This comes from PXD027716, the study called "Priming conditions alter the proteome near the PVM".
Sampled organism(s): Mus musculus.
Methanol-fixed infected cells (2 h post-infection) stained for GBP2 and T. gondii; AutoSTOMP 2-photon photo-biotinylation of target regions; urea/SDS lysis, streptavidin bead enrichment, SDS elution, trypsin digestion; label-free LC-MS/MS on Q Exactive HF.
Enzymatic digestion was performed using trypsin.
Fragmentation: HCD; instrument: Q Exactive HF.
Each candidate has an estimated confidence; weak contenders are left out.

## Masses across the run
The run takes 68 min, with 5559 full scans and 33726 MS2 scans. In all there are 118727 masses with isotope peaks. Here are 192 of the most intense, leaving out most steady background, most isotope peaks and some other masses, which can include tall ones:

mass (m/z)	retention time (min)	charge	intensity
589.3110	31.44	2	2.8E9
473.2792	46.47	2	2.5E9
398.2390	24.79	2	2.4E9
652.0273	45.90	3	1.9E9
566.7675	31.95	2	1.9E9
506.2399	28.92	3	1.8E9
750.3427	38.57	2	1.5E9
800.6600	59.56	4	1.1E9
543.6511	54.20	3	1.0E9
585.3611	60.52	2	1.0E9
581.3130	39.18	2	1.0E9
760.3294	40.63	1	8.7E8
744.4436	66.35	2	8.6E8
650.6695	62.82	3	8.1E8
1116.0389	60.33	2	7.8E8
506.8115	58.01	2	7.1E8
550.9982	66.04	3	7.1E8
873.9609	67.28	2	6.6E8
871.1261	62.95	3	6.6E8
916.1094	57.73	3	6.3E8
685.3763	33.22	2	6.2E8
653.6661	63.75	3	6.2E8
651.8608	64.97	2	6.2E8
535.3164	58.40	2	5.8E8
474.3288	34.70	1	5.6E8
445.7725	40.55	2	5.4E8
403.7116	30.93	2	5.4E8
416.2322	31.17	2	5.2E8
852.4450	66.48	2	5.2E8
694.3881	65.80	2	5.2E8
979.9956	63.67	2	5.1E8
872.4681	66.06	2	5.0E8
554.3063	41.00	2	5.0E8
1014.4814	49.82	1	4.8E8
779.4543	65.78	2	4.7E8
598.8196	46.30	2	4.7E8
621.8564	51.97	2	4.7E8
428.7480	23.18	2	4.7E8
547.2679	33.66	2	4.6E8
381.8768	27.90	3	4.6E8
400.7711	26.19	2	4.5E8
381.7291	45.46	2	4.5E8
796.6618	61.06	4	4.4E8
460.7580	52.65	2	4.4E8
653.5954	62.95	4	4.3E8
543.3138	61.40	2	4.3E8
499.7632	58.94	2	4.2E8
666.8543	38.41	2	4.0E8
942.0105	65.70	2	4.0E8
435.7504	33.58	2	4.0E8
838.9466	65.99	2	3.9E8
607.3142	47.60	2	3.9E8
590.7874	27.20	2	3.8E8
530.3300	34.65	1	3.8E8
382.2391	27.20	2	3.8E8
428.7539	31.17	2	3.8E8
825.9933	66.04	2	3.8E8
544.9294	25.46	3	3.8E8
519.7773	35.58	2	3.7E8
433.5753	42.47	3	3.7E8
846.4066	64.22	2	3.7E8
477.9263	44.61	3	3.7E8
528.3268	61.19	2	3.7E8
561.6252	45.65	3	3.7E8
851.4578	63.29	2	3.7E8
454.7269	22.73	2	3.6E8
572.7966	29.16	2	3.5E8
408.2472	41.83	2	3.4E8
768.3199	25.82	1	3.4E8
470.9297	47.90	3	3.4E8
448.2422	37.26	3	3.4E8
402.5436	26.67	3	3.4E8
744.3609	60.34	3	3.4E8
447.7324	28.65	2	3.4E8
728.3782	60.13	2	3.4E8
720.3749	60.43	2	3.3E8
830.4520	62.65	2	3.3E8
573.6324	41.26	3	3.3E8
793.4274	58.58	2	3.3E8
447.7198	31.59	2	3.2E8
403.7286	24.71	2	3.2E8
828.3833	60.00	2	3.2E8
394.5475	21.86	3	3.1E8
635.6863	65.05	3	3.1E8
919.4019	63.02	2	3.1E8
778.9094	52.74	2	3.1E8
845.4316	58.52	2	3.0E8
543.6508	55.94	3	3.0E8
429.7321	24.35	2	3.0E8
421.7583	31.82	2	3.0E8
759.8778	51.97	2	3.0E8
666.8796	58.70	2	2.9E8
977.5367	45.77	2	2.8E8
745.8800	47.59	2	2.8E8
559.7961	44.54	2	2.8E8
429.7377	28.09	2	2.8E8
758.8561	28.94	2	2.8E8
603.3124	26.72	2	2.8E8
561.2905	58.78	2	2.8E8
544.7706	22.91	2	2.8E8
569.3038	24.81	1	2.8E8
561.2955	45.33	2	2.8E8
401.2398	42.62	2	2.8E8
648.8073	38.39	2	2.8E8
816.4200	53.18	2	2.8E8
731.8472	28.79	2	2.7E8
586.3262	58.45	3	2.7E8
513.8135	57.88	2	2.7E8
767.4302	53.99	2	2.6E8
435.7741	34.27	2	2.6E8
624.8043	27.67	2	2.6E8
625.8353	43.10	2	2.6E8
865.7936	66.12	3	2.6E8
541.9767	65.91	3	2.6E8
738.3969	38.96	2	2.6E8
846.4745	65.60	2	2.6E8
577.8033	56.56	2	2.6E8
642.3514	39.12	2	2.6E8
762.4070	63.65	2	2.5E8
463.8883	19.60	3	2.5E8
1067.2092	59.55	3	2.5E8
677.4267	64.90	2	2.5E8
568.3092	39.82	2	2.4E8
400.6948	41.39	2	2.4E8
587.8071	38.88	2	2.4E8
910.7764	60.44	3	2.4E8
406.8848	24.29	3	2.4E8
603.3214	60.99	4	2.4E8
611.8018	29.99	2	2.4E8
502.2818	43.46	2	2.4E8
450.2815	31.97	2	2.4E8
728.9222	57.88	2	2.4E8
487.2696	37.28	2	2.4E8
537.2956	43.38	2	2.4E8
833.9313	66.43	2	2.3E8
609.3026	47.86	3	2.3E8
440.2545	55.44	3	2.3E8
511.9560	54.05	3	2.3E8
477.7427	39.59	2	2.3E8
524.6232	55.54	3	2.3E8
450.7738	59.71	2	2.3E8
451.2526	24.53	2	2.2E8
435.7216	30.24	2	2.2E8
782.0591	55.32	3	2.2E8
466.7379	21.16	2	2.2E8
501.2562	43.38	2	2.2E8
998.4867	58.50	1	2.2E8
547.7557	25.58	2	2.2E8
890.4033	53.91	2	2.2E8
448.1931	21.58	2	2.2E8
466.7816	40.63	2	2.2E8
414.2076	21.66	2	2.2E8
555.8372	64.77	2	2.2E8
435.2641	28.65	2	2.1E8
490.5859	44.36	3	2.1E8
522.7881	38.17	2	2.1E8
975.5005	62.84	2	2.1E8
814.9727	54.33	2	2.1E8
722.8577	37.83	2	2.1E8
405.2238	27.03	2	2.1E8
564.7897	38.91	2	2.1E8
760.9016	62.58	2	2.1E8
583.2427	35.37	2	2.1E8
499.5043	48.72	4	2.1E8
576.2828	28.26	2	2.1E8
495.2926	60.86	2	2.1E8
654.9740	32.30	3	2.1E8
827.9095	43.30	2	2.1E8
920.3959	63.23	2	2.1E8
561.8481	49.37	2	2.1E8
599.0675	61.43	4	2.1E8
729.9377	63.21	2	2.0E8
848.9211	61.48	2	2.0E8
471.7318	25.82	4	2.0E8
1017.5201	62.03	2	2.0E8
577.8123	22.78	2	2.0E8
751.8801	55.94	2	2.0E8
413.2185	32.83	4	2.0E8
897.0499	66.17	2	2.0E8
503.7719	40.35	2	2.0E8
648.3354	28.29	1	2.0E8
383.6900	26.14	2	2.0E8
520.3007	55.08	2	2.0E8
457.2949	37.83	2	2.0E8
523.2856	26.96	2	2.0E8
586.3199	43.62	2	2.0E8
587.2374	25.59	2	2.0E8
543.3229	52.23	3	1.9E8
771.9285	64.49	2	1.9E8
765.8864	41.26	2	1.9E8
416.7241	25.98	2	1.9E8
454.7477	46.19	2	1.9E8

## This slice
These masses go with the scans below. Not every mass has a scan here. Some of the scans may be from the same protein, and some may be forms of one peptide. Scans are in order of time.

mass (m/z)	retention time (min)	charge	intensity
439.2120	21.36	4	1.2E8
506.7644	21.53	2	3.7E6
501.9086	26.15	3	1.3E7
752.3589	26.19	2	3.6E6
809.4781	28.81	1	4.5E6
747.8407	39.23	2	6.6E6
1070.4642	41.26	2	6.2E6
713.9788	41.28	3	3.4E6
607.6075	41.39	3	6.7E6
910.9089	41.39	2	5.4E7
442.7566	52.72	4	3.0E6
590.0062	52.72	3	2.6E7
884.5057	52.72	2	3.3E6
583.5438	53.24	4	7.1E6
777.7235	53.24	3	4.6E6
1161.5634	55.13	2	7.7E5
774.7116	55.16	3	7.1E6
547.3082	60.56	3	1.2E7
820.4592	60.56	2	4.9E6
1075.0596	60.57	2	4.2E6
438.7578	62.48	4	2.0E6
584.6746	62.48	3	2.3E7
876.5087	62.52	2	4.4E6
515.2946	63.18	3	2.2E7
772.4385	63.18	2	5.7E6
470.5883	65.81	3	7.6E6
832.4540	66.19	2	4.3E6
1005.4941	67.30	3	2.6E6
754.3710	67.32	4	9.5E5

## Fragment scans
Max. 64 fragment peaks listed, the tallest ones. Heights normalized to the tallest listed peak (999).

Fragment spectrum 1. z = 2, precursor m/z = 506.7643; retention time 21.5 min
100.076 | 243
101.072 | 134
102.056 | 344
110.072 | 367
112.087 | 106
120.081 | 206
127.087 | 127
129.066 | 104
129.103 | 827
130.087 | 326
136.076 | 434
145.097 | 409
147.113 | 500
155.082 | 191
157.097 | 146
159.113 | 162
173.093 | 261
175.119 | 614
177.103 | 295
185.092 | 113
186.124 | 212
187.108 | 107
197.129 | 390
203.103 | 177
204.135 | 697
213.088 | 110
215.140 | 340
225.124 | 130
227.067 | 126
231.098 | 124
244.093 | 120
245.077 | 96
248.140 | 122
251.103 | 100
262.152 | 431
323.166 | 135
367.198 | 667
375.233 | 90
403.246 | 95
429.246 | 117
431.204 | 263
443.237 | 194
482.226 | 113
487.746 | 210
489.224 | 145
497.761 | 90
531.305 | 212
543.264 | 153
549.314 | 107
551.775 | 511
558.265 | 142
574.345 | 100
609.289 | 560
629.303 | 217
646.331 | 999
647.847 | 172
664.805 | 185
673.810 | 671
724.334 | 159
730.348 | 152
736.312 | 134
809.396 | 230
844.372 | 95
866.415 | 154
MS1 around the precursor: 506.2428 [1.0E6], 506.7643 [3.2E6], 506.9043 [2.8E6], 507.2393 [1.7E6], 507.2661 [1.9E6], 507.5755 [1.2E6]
Candidate: RVFQN[Deamidated]YGK
Confidence in the match: 99%
Source protein: Annexin A1 (Anxa1, P10107)
Marked peaks: {"immonium Q": 101.072, "immonium R-NH3": 112.087, "immonium F": 120.081, "y1-H2O": 129.103, "y1-NH3": 130.087, "immonium Y": 136.076, "y1": 147.113, "y2-H2O": 186.124, "y2-NH3": 187.108, "y2": 204.135, "y3": 367.198, "b3": 403.246, "y4": 482.226, "p-H2O^2": 497.761, "b4": 531.305, "b5-NH3": 629.303, "b5": 646.331, "b6": 809.396, "b7": 866.415}

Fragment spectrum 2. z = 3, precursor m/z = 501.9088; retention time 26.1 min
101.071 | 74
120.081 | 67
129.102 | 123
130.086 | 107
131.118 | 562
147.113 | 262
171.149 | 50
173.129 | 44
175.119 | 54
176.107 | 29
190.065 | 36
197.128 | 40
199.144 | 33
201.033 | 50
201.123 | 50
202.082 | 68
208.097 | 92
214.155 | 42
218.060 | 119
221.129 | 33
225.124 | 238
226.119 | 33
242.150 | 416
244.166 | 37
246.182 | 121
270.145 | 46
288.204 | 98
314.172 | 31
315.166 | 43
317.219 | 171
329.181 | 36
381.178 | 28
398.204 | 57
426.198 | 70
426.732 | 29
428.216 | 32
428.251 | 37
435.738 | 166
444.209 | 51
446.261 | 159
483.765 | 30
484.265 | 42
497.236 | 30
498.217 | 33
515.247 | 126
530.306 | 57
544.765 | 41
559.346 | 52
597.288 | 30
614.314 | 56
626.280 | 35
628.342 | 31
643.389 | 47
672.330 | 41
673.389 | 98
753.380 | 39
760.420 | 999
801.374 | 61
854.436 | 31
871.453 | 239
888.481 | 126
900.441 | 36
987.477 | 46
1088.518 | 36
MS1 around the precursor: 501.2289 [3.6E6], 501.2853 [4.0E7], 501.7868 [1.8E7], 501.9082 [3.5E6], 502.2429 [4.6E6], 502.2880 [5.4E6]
Candidate: GC[Carbamidomethyl]VVTSVESSHDVK
Confidence in the match: 90%
Source protein: Pleckstrin (Plek, Q9JHK5)
Marked peaks: {"y1-H2O": 129.102, "y1-NH3": 130.086, "y1": 147.113, "a2": 190.065, "b2": 218.060, "y2": 246.182, "y10^2": 544.765, "y6": 672.330, "y7": 801.374, "y8": 900.441, "y9": 987.477, "y10": 1088.518}
Probably co-isolated: LQSNIEAVK (2+), giving b2 242.150, y3 317.219, b3 329.181, y4 446.261, y5 559.346, y6 673.389, y7 760.420, y8 888.481

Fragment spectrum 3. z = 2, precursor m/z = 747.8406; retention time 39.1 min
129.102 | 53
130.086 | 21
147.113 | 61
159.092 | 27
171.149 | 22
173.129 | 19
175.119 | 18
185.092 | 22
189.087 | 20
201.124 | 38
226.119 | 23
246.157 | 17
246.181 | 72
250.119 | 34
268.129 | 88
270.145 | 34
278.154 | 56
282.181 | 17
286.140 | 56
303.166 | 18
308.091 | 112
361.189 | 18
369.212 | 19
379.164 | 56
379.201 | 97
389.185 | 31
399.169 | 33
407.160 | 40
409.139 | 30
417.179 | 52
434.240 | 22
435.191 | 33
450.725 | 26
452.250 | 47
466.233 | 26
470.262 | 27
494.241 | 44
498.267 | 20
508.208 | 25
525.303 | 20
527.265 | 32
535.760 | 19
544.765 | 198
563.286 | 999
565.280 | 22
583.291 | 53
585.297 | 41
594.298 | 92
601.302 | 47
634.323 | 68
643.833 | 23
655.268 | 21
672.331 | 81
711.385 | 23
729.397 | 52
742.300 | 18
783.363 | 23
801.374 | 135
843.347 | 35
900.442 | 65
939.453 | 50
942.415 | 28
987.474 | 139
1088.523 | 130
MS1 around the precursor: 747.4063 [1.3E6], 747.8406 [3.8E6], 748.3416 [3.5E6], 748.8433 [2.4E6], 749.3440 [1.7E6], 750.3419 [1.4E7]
Against scan 2, this peptide measures about 9.04 Da lighter. Shared peaks include scan 2's y1, y2, y6, y7, y8, y9, y10 and y10^2.
Candidate: GC[Trioxidation]VVTSVESSHDVK
Confidence in the match: 90%
Source protein: Pleckstrin (Plek, Q9JHK5)
Marked peaks: {"y1-H2O": 129.102, "y1-NH3": 130.086, "y1": 147.113, "y2": 246.181, "b3": 308.091, "a4": 379.164, "b4": 407.160, "y8^2": 450.725, "y9^2": 494.241, "y4": 498.267, "b5": 508.208, "y10-H2O^2": 535.760, "y10^2": 544.765, "y5": 585.297, "y11^2": 594.298, "y12^2": 643.833, "y6": 672.331, "y7-H2O": 783.363, "y7": 801.374, "y8": 900.442, "y9": 987.474, "y10": 1088.523}

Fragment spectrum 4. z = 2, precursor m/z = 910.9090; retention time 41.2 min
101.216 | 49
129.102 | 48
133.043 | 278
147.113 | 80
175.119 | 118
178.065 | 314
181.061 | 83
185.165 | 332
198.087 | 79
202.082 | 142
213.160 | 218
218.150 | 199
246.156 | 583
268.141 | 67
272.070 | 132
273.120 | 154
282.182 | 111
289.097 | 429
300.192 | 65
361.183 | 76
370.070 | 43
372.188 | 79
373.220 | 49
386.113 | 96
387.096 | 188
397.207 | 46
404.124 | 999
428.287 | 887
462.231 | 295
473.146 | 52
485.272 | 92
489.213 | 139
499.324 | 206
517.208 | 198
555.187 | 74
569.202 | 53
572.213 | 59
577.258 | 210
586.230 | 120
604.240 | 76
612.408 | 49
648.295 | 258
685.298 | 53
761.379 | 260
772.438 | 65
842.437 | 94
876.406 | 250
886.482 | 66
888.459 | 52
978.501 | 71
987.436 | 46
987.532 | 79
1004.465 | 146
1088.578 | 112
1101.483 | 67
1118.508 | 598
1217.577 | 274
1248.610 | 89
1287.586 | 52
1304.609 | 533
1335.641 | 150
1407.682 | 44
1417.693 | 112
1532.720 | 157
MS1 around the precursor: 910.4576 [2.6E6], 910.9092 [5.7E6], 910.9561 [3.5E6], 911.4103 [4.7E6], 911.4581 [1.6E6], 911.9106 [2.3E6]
Candidate: C[Carbamidomethyl]QDLSVNQDLADTDAR
Confidence in the match: 99%
Source protein: Annexin A1 (Anxa1, P10107)
Marked peaks: {"a1": 133.043, "y1": 175.119, "y2": 246.156, "b2-NH3": 272.070, "LSV-H2O internal": 282.182, "b2": 289.097, "LSV internal": 300.192, "y3": 361.183, "b3-H2O": 386.113, "b3-NH3": 387.096, "b3": 404.124, "y4": 462.231, "a4": 489.213, "b4": 517.208, "y5": 577.258, "b5-H2O": 586.230, "b5": 604.240, "y6": 648.295, "b6-H2O": 685.298, "y7": 761.379, "y8": 876.406, "y9-NH3": 987.436, "y9": 1004.465, "y10-NH3": 1101.483, "y10": 1118.508, "y11": 1217.577, "y12-NH3": 1287.586, "y12": 1304.609, "y13": 1417.693, "y14": 1532.720}

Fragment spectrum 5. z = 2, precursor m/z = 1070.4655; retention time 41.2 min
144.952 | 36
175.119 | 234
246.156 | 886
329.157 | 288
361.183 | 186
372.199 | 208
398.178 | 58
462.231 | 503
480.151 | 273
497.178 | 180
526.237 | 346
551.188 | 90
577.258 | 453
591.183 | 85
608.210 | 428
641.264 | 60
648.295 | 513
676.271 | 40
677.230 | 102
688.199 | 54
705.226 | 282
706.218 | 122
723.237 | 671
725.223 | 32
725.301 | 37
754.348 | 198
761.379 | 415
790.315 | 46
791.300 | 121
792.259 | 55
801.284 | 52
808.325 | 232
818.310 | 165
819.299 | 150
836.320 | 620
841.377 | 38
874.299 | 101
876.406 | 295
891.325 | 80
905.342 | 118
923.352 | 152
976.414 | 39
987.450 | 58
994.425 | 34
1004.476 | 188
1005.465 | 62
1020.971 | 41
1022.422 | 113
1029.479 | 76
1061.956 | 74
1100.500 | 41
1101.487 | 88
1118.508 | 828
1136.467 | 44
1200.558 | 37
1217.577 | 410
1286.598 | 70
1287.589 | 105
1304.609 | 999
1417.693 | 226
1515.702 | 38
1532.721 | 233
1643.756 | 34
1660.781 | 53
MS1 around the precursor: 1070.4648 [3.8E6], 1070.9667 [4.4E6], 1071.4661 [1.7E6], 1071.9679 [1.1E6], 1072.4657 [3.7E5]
Relative to scan 4, the neutral mass is about 319.11 Da heavier. Recurring here: that scan's y6, y7, y8, y10, y11, y12, y13 and y14. Moved by the same mass: scan 4's b2 to 608.210 (b5 here), b3 to 723.237 (b6 here), b4 to 836.320 (b7 here), b5 to 923.352 (b8 here).
Candidate: GDRC[Trioxidation]QDLSVNQDLADTDAR
Confidence in the match: 90%
Source protein: Annexin A1 (Anxa1, P10107)
Marked peaks: {"y1": 175.119, "y2": 246.156, "b3": 329.157, "y3": 361.183, "y4": 462.231, "b4": 480.151, "DRC[Trioxidation]Q internal": 551.188, "y5": 577.258, "b5-NH3": 591.183, "b5": 608.210, "y6": 648.295, "b6-H2O": 705.226, "b6": 723.237, "y7": 761.379, "a7": 808.325, "b7-H2O": 818.310, "b7-NH3": 819.299, "b7": 836.320, "y8": 876.406, "b8-H2O": 905.342, "b8": 923.352, "a9": 994.425, "b9": 1022.422, "p-NH3^2": 1061.956, "y10-H2O": 1100.500, "y10-NH3": 1101.487, "y10": 1118.508, "b10": 1136.467, "y11-NH3": 1200.558, "y11": 1217.577, "y12-H2O": 1286.598, "y12-NH3": 1287.589, "y12": 1304.609, "y13": 1417.693, "y14-NH3": 1515.702, "y14": 1532.721, "y15-NH3": 1643.756, "y15": 1660.781}

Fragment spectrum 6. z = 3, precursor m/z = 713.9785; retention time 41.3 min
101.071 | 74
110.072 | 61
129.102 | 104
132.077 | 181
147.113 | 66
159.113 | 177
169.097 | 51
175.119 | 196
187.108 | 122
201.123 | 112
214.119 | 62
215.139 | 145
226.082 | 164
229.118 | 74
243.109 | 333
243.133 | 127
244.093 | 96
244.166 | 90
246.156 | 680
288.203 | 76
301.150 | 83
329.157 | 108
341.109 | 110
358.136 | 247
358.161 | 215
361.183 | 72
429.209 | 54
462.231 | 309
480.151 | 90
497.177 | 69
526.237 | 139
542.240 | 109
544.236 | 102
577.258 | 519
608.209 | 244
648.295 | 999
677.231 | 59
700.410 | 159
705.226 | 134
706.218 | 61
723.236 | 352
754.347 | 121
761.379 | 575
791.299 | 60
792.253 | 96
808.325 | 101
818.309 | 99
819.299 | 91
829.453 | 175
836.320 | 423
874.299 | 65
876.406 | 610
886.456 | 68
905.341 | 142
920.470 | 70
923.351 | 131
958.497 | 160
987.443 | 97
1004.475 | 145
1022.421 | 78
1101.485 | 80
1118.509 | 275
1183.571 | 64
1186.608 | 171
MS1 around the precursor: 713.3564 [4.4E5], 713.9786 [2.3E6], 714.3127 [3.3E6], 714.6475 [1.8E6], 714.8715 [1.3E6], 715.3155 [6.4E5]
The same neutral mass as scan 5, in a different charge state and at about the same time. The peaks in common include scan 5's y2, y3, y4, y5, y6, y7, y8 and y10.
Candidate: GDRC[Trioxidation]QDLSVNQDLADTDAR
Confidence in the match: 90%
Source protein: Annexin A1 (Anxa1, P10107)
Marked peaks: {"immonium Q": 101.071, "SV-CO internal": 159.113, "SV-H2O internal": 169.097, "y1": 175.119, "SV internal": 187.108, "LS internal": 201.123, "VN internal": 214.119, "DL internal": 229.118, "NQ internal": 243.109, "QD internal": 244.093, "y2": 246.156, "SVN internal": 301.150, "b3": 329.157, "NQD internal": 358.136, "y3": 361.183, "SVNQ internal": 429.209, "y4": 462.231, "b4": 480.151, "y5": 577.258, "b5": 608.209, "y6": 648.295, "b6-H2O": 705.226, "b6": 723.236, "y7": 761.379, "a7": 808.325, "b7-H2O": 818.309, "b7-NH3": 819.299, "b7": 836.320, "y8": 876.406, "b8-H2O": 905.341, "b8": 923.351, "y9-NH3": 987.443, "b9": 1022.421, "y10-NH3": 1101.485, "y10": 1118.509}

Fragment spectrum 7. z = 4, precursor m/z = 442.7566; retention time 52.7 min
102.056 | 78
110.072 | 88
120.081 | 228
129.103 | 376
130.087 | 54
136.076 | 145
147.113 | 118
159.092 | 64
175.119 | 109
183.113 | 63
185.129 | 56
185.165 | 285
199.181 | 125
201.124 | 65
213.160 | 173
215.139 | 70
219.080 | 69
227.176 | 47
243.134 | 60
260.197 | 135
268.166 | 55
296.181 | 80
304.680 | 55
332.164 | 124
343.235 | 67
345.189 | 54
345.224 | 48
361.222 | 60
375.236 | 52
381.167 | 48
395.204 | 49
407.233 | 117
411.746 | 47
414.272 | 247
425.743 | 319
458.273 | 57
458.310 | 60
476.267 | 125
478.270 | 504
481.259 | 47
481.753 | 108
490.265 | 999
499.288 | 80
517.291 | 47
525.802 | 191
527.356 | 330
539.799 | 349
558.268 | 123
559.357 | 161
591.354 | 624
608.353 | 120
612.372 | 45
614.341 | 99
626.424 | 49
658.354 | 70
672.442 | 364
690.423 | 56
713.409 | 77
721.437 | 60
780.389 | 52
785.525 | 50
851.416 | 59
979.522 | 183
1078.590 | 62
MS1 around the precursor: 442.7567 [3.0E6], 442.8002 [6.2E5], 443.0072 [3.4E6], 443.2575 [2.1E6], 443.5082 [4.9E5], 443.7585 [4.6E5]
Candidate: KALTGHLEEVVLAM[Oxidation]LK
Confidence in the match: 99%
Source protein: Annexin A1 (Anxa1, P10107)
Marked peaks: {"immonium E": 102.056, "immonium H": 110.072, "y1-H2O": 129.103, "y1-NH3": 130.087, "y1": 147.113, "b2-NH3": 183.113, "AL internal": 185.129, "VL-CO internal": 185.165, "VL internal": 213.160, "LT internal": 215.139, "AM[Oxidation] internal": 219.080, "LE internal": 243.134, "y2": 260.197, "y5^2": 296.181, "b6^2": 304.680, "LAM[Oxidation] internal": 332.164, "y3-CH4SO": 343.235, "b7^2": 361.222, "y3": 407.233, "b4": 414.272, "b8^2": 425.743, "y4": 478.270, "b9-H2O^2": 481.259, "b9-NH3^2": 481.753, "b9^2": 490.265, "y5-CH4SO": 527.356, "b10^2": 539.799, "y5": 591.354, "b6": 608.353, "y6-CH4SO": 626.424, "y6": 690.423, "b7": 721.437, "b9": 979.522, "b10": 1078.590}

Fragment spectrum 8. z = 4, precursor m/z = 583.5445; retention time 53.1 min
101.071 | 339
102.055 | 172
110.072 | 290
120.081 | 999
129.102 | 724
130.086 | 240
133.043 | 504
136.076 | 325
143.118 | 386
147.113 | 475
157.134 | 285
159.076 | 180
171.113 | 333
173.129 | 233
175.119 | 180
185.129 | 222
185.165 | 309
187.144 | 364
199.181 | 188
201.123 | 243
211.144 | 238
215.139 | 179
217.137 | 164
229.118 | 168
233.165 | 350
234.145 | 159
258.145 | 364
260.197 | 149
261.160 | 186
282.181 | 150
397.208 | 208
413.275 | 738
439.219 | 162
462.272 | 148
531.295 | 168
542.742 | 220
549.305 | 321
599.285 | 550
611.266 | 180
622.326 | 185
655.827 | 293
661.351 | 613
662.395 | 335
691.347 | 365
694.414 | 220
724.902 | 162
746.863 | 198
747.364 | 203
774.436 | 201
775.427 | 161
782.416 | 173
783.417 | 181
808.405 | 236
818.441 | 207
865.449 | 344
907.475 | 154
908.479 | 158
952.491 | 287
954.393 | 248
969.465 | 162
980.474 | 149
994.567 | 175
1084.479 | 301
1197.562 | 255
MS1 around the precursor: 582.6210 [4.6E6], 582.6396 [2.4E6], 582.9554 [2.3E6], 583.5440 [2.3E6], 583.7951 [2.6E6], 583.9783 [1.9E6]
Candidate: KYGISLC[Carbamidomethyl]QAILDETKGDYEK
Confidence in the match: 99%
Source protein: Annexin A1 (Anxa1, P10107)
Marked peaks: {"immonium Q": 101.071, "immonium E": 102.055, "y1-H2O": 129.102, "y1-NH3": 130.086, "immonium C(cam)": 133.043, "immonium Y": 136.076, "y1": 147.113, "y2-H2O": 258.145, "y3": 439.219, "b4": 462.272, "b5-H2O": 531.295, "y9^2": 542.742, "b5": 549.305, "y10^2": 599.285, "y5": 611.266, "y11^2": 655.827, "y12^2": 691.347, "y13-NH3^2": 746.863, "y13-NH3^2 13C": 747.364, "y9": 1084.479, "y10": 1197.562}

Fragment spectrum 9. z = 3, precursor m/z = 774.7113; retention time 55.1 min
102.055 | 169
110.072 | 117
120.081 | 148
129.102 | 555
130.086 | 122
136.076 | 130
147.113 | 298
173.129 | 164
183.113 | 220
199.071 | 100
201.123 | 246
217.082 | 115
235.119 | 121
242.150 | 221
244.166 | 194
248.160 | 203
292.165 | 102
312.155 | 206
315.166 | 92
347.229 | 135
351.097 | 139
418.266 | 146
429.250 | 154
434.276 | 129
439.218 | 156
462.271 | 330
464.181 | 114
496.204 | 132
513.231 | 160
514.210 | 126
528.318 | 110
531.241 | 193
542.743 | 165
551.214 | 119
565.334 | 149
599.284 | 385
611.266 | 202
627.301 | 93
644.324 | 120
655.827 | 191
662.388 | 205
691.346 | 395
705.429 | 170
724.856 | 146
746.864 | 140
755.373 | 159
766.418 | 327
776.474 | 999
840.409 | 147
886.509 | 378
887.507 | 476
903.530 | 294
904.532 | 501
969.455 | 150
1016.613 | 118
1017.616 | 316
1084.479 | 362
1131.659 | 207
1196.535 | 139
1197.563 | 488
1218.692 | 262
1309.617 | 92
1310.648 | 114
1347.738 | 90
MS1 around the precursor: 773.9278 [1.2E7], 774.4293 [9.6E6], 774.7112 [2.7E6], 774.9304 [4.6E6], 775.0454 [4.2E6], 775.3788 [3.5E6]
Compared with scan 8, the neutral mass is about 9.04 Da lighter. Shared peaks include that scan's y3, y5, y9, y9^2, y10, y10^2, y11^2 and y12^2.
Candidate: KYGISLC[Trioxidation]QAILDETKGDYEK
Confidence in the match: 90%
Source protein: Annexin A1 (Anxa1, P10107)
Marked peaks: {"immonium E": 102.055, "y1-H2O": 129.102, "y1-NH3": 130.086, "immonium Y": 136.076, "y1": 147.113, "b2": 292.165, "C[Trioxidation]QA internal": 351.097, "a4": 434.276, "y3": 439.218, "b4": 462.271, "LC[Trioxidation]QA internal": 464.181, "y9^2": 542.743, "y10^2": 599.284, "y5": 611.266, "y11^2": 655.827, "b6": 662.388, "y12^2": 691.346, "y13-NH3^2": 746.864, "y13^2": 755.373, "y7": 840.409, "y8": 969.455, "y9": 1084.479, "y10": 1197.563, "y11": 1310.648}

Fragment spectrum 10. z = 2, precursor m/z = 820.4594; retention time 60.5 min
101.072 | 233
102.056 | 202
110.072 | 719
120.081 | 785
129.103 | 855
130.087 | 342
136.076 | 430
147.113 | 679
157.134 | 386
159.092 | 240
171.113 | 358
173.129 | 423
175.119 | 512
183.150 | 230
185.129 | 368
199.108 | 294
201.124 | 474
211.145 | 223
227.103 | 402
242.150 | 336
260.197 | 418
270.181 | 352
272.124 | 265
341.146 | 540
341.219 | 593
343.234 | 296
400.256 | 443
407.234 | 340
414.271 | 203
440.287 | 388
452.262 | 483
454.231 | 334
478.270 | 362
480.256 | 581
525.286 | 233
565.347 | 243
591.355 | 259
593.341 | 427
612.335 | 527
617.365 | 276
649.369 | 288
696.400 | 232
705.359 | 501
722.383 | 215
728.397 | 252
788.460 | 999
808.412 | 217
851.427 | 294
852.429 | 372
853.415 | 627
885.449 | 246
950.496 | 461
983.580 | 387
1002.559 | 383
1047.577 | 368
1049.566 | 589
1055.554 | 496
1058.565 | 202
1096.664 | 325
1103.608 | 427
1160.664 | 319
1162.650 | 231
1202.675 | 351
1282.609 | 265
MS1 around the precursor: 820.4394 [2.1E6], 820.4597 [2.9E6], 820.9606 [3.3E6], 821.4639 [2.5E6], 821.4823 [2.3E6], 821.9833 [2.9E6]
Against scan 7, this peptide measures about 128.09 Da lighter. The peaks in common include that scan's y1, y2, y3, y4 and y5. Shifted by that mass: scan 7's b6 to 480.256 (b5 here), b7 to 593.341 (b6 here), b9 to 851.427 (b8 here), b10 to 950.496 (b9 here).
Candidate: ALTGHLEEVVLAM[Oxidation]LK
Confidence in the match: 99%
Source protein: Annexin A1 (Anxa1, P10107)
Marked peaks: {"immonium E": 102.056, "immonium H": 110.072, "y1-H2O": 129.103, "y1-NH3": 130.087, "y1": 147.113, "a2": 157.134, "b2": 185.129, "y2": 260.197, "y3-CH4SO": 343.234, "y3": 407.234, "y4-CH4SO": 414.271, "a5": 452.262, "y4": 478.270, "b5": 480.256, "b10^2": 525.286, "a6": 565.347, "y5": 591.355, "b6": 593.341, "y11-CH4SO^2": 617.365, "y11^2": 649.369, "y13-CH4SO^2": 696.400, "b7": 722.383, "y13^2": 728.397, "p-CH4SO^2": 788.460, "b8": 851.427, "b9": 950.496, "y9-CH4SO": 983.580, "y9": 1047.577, "b10": 1049.566, "y10-CH4SO": 1096.664, "y10": 1160.664, "b11": 1162.650}

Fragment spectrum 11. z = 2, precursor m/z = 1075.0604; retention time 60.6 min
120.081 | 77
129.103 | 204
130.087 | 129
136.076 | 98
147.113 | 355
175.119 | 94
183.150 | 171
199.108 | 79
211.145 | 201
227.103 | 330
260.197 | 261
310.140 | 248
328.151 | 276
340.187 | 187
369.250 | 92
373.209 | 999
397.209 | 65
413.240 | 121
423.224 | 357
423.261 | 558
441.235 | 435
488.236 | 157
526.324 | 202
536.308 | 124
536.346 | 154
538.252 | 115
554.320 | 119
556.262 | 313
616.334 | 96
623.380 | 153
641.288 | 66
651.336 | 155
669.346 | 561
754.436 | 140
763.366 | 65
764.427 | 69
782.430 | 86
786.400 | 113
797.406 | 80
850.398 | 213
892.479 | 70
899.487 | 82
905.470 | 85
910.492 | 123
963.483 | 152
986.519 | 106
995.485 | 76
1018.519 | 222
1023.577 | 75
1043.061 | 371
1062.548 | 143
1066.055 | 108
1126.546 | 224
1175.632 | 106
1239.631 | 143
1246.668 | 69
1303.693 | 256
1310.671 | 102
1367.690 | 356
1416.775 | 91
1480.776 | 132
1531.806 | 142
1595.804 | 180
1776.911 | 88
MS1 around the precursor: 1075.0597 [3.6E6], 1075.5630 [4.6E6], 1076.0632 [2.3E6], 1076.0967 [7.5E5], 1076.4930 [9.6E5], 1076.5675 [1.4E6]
Candidate: LPETIDLGALYLSM[Oxidation]KDPEK
Confidence in the match: 99%
Source protein: Pleckstrin (Plek, Q9JHK5)
Marked peaks: {"y1-H2O": 129.103, "y1-NH3": 130.087, "immonium Y": 136.076, "y1": 147.113, "a2": 183.150, "PE-CO internal": 199.108, "b2": 211.145, "PE internal": 227.103, "PET-H2O internal": 310.140, "PET internal": 328.151, "b3": 340.187, "y3": 373.209, "a4": 413.240, "b4-H2O": 423.224, "b4": 441.235, "y4": 488.236, "a5": 526.324, "b5-H2O": 536.308, "b5": 554.320, "PETID internal": 556.262, "y5": 616.334, "b6-H2O": 651.336, "b6": 669.346, "a7": 754.436, "y6": 763.366, "b7-H2O": 764.427, "b7": 782.430, "y7-CH4SO": 786.400, "y7": 850.398, "b9-H2O": 892.479, "y8-CH4SO": 899.487, "y16^2": 905.470, "b9": 910.492, "y8": 963.483, "y18-CH4SO^2": 986.519, "y18^2": 1018.519, "b10": 1023.577, "p-CH4SO^2": 1043.061, "y9-CH4SO": 1062.548, "p-H2O^2": 1066.055, "y9": 1126.546, "y10-CH4SO": 1175.632, "y10": 1239.631, "y11-CH4SO": 1246.668, "y12-CH4SO": 1303.693, "y11": 1310.671, "y12": 1367.690, "y13-CH4SO": 1416.775, "y13": 1480.776, "y14-CH4SO": 1531.806, "y14": 1595.804, "b16": 1776.911}

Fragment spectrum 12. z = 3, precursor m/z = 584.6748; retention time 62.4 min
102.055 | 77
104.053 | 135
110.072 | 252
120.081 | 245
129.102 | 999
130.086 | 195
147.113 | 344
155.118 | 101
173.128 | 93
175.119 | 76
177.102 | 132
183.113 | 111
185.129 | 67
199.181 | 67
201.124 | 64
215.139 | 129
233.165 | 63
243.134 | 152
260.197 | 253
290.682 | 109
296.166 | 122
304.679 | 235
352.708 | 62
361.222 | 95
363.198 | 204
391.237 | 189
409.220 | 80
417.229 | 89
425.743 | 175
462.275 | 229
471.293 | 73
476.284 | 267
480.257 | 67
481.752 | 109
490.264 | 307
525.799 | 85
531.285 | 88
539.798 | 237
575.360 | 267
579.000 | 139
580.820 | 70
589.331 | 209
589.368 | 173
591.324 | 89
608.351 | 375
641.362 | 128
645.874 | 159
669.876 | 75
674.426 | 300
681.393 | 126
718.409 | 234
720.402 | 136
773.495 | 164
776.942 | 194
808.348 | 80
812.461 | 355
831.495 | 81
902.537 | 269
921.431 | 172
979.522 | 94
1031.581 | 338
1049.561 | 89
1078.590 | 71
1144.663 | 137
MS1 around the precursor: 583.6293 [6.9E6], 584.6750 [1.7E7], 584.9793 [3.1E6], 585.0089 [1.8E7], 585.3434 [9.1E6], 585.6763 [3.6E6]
Relative to scan 7, this peptide measures about 15.99 Da lighter. The peaks in common include scan 7's b7^2, b8^2, b9, b9^2, b10, b10^2, y1 and y2. Shifted by that mass: scan 7's y3 to 391.237, y4 to 462.275, y5 to 575.360, y6 to 674.426.
Candidate: KALTGHLEEVVLAMLK
Confidence in the match: 99%
Source protein: Annexin A1 (Anxa1, P10107)
Marked peaks: {"immonium E": 102.055, "immonium M": 104.053, "immonium H": 110.072, "y1-H2O": 129.102, "y1-NH3": 130.086, "y1": 147.113, "b2-NH3": 183.113, "AL internal": 185.129, "LT internal": 215.139, "LE internal": 243.134, "y2": 260.197, "b6-NH3^2": 296.166, "b6^2": 304.679, "b7-NH3^2": 352.708, "b7^2": 361.222, "y3": 391.237, "LTGH internal": 409.220, "b8-NH3^2": 417.229, "b8^2": 425.743, "y4": 462.275, "b5": 471.293, "b9-NH3^2": 481.752, "b9^2": 490.264, "b10-NH3^2": 531.285, "b10^2": 539.798, "y5": 575.360, "p-NH3^3": 579.000, "b11-NH3^2": 580.820, "b11^2": 589.331, "b6-NH3": 591.324, "b6": 608.351, "y11^2": 641.362, "b12^2": 645.874, "y12^2": 669.876, "y6": 674.426, "b13^2": 681.393, "y13^2": 720.402, "y7": 773.495, "y14^2": 776.942, "y15^2": 812.461, "y8": 902.537, "b9": 979.522, "y9": 1031.581, "b10": 1078.590, "y10": 1144.663}
Probably co-isolated: GFGSDKESILELITSR (3+), giving y1 175.119, y3 363.198, y4 476.284, y5 589.368, y6 718.409, b8 808.348, y7 831.495, b9 921.431

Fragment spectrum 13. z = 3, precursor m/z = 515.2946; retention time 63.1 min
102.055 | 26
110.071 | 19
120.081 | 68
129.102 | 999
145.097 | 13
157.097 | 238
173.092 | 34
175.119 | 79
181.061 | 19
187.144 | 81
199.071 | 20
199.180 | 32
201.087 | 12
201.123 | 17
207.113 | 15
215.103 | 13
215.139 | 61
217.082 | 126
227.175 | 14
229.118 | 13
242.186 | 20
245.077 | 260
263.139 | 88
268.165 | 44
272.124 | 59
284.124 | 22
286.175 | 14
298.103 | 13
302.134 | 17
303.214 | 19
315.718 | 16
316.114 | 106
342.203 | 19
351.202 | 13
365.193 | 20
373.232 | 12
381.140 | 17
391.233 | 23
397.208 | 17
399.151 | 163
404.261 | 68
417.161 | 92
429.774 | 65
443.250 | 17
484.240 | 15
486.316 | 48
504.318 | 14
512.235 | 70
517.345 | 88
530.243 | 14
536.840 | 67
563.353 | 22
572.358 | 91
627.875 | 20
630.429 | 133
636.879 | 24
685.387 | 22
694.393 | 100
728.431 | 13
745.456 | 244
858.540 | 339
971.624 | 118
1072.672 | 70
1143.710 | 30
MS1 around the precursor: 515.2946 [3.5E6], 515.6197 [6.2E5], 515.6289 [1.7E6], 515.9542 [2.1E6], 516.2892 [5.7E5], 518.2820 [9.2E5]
Candidate: GVDEATIIDILTKR
Confidence in the match: 99%
Source protein: Annexin A1 (Anxa1, P10107)
Marked peaks: {"immonium E": 102.055, "a2": 129.102, "AT-CO internal": 145.097, "b2": 157.097, "AT internal": 173.092, "y1": 175.119, "TI-CO internal": 187.144, "II-CO internal": 199.180, "EA internal": 201.087, "ID-CO internal": 201.123, "VD internal": 215.103, "TI internal": 215.139, "DE-CO internal": 217.082, "II internal": 227.175, "ID internal": 229.118, "DE internal": 245.077, "ATI-H2O internal": 268.165, "b3": 272.124, "EAT-H2O internal": 284.124, "ATI internal": 286.175, "DEA-H2O internal": 298.103, "EAT internal": 302.134, "y2": 303.214, "y5^2": 315.718, "DEA internal": 316.114, "IID internal": 342.203, "y6^2": 373.232, "y3": 404.261, "DEAT internal": 417.161, "y7^2": 429.774, "TIID internal": 443.250, "y8^2": 486.316, "y4": 517.345, "y9^2": 536.840, "y10-H2O^2": 563.353, "y10^2": 572.358, "y11-H2O^2": 627.875, "y5": 630.429, "y11^2": 636.879, "b13^2": 685.387, "y12^2": 694.393, "y6-NH3": 728.431, "y6": 745.456, "y7": 858.540, "y8": 971.624, "y9": 1072.672, "y10": 1143.710}

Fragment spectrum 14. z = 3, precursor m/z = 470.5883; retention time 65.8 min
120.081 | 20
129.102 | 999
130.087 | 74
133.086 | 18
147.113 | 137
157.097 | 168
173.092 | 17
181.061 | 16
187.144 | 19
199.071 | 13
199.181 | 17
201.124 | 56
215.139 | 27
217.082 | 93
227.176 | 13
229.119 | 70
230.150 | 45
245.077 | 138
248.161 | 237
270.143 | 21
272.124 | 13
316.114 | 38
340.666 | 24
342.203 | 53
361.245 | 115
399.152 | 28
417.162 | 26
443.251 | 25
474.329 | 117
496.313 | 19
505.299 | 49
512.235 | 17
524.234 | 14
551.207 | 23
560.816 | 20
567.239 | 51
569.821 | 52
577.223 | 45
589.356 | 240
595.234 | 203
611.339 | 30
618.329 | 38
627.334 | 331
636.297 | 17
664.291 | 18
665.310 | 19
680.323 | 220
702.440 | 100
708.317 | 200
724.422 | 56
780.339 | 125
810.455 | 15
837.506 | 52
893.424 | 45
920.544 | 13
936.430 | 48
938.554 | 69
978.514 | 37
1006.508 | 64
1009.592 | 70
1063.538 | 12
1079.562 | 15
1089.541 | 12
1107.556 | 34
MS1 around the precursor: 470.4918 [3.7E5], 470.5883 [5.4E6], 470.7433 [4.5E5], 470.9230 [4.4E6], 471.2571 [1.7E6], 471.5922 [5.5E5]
Candidate: not identified

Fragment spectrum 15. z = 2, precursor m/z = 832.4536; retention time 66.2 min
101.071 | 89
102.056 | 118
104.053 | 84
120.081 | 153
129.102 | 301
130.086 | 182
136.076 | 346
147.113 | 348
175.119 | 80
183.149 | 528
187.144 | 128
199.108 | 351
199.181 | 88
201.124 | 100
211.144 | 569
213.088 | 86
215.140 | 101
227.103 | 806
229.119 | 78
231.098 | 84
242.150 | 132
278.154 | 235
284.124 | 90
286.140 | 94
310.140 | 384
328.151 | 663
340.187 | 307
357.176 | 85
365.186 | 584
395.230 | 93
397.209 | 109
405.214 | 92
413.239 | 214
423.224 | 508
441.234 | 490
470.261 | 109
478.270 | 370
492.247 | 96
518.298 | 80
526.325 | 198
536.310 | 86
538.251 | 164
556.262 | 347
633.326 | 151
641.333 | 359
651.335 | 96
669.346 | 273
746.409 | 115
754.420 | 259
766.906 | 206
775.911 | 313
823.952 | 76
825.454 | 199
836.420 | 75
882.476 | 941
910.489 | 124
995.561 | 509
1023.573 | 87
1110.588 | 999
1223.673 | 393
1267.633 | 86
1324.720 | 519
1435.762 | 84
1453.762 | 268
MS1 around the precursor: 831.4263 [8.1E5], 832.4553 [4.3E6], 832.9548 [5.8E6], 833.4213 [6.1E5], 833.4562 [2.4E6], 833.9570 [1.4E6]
Compared with scan 11, the neutral mass is about 485.21 Da lighter. Recurring here: scan 11's b2, b3, b4, b6, b9, b10 and y1. Moved by the same mass: that scan's y6 to 278.154 (y2 here), y7 to 365.186 (y3 here), y8 to 478.270 (y4 here), y9 to 641.333 (y5 here), y10 to 754.420 (y6 here).
Candidate: LPETIDLGALYLSMK
Confidence in the match: 99%
Source protein: Pleckstrin (Plek, Q9JHK5)
Marked peaks: {"immonium E": 102.056, "immonium M": 104.053, "y1-H2O": 129.102, "y1-NH3": 130.086, "immonium Y": 136.076, "y1": 147.113, "a2": 183.149, "TI-CO internal": 187.144, "PE-CO internal": 199.108, "LS internal": 201.124, "b2": 211.144, "ET-H2O internal": 213.088, "TI internal": 215.140, "PE internal": 227.103, "ID internal": 229.119, "ET internal": 231.098, "LGA internal": 242.150, "y2": 278.154, "DLG internal": 286.140, "PET-H2O internal": 310.140, "PET internal": 328.151, "b3": 340.187, "DLGA internal": 357.176, "y3": 365.186, "GALY internal": 405.214, "a4": 413.239, "b4-H2O": 423.224, "b4": 441.234, "y4": 478.270, "b5-H2O": 536.310, "PETID internal": 556.262, "y5": 641.333, "b6-H2O": 651.335, "b6": 669.346, "y6": 754.420, "y14-H2O^2": 766.906, "y14^2": 775.911, "y7": 825.454, "y8": 882.476, "b9": 910.489, "y9": 995.561, "b10": 1023.573, "y10": 1110.588, "y11": 1223.673, "y12": 1324.720, "y13-H2O": 1435.762, "y13": 1453.762}

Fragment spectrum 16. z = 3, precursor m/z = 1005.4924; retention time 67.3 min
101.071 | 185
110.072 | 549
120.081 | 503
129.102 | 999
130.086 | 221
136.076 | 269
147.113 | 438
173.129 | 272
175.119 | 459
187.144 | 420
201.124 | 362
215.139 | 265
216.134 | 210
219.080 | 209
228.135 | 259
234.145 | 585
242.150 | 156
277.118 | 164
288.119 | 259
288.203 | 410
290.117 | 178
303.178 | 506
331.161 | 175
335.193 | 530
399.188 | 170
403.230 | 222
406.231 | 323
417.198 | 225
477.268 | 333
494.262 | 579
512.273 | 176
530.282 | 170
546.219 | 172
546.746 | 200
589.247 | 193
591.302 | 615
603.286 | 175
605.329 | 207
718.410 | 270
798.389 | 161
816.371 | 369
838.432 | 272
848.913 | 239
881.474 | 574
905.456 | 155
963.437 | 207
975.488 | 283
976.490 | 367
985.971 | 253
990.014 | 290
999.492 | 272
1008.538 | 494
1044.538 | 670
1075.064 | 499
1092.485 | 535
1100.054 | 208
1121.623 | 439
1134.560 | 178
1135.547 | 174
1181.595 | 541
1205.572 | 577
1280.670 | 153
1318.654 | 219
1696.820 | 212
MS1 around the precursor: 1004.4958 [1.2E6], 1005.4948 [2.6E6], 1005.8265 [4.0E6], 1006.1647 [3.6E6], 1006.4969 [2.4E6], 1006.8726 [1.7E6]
Candidate: KSDEENLFEIITADEVHYYLQAATSK
Confidence in the match: 99%
Source protein: Pleckstrin (Plek, Q9JHK5)
Marked peaks: {"immonium Q": 101.071, "immonium H": 110.072, "immonium F": 120.081, "y1-H2O": 129.102, "y1-NH3": 130.086, "immonium Y": 136.076, "y1": 147.113, "IT-CO internal": 187.144, "IT internal": 215.139, "b2": 216.134, "NL internal": 228.135, "y2": 234.145, "LQ internal": 242.150, "FE internal": 277.118, "TAD internal": 288.119, "b3": 331.161, "y3": 335.193, "y4": 406.231, "y5": 477.268, "b9^2": 546.746, "b5": 589.247, "y10^2": 591.302, "b10^2": 603.286, "y6": 605.329, "y7": 718.410, "y14^2": 798.389, "b7": 816.371, "y15^2": 848.913, "y8": 881.474, "y16^2": 905.456, "b8": 963.437, "b17^2": 985.971, "p-H2O^3": 999.492, "y9": 1044.538, "b9": 1092.485, "y19^2": 1100.054, "y10": 1181.595, "b10": 1205.572, "y11": 1280.670, "b11": 1318.654, "y15": 1696.820}

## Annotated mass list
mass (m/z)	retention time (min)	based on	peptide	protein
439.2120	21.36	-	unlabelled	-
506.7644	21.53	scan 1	RVFQN[Deamidated]YGK	Anxa1
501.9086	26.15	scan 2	GC[Carbamidomethyl]VVTSVESSHDVK	Plek
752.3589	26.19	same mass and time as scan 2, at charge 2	GC[Carbamidomethyl]VVTSVESSHDVK	Plek
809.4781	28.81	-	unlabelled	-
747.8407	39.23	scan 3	GC[Trioxidation]VVTSVESSHDVK	Plek
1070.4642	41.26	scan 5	GDRC[Trioxidation]QDLSVNQDLADTDAR	Anxa1
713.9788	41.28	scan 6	GDRC[Trioxidation]QDLSVNQDLADTDAR	Anxa1
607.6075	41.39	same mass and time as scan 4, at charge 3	C[Carbamidomethyl]QDLSVNQDLADTDAR	Anxa1
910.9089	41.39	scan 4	C[Carbamidomethyl]QDLSVNQDLADTDAR	Anxa1
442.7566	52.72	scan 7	KALTGHLEEVVLAM[Oxidation]LK	Anxa1
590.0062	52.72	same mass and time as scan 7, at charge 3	KALTGHLEEVVLAM[Oxidation]LK	Anxa1
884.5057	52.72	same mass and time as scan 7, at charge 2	KALTGHLEEVVLAM[Oxidation]LK	Anxa1
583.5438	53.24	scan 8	KYGISLC[Carbamidomethyl]QAILDETKGDYEK	Anxa1
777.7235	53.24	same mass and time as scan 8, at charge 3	KYGISLC[Carbamidomethyl]QAILDETKGDYEK	Anxa1
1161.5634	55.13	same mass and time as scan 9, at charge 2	KYGISLC[Trioxidation]QAILDETKGDYEK	Anxa1
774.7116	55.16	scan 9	KYGISLC[Trioxidation]QAILDETKGDYEK	Anxa1
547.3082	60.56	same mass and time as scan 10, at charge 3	ALTGHLEEVVLAM[Oxidation]LK	Anxa1
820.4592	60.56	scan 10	ALTGHLEEVVLAM[Oxidation]LK	Anxa1
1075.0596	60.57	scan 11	LPETIDLGALYLSM[Oxidation]KDPEK	Plek
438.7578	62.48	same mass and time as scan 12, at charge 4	KALTGHLEEVVLAMLK	Anxa1
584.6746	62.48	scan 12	KALTGHLEEVVLAMLK	Anxa1
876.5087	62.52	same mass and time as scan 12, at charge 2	KALTGHLEEVVLAMLK	Anxa1
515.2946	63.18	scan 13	GVDEATIIDILTKR	Anxa1
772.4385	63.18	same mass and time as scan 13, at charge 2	GVDEATIIDILTKR	Anxa1
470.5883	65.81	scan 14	unlabelled	-
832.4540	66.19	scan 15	LPETIDLGALYLSMK	Plek
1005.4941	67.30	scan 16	KSDEENLFEIITADEVHYYLQAATSK	Plek
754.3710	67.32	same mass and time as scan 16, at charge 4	KSDEENLFEIITADEVHYYLQAATSK	Plek

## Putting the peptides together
- Scans 1, 4, 5, 6, 7, 8, 9, 10, 12 and 13: 7 peptides of Annexin A1 (Anxa1, P10107). These scans cover residues 59-72, 98-113, 186-204, 235-242 and 318-337 of its 346 residues.
- Scans 2, 3, 11, 15 and 16: 4 peptides of Pleckstrin (Plek, Q9JHK5). These scans cover residues 120-138 and 294-333 of its 350 residues.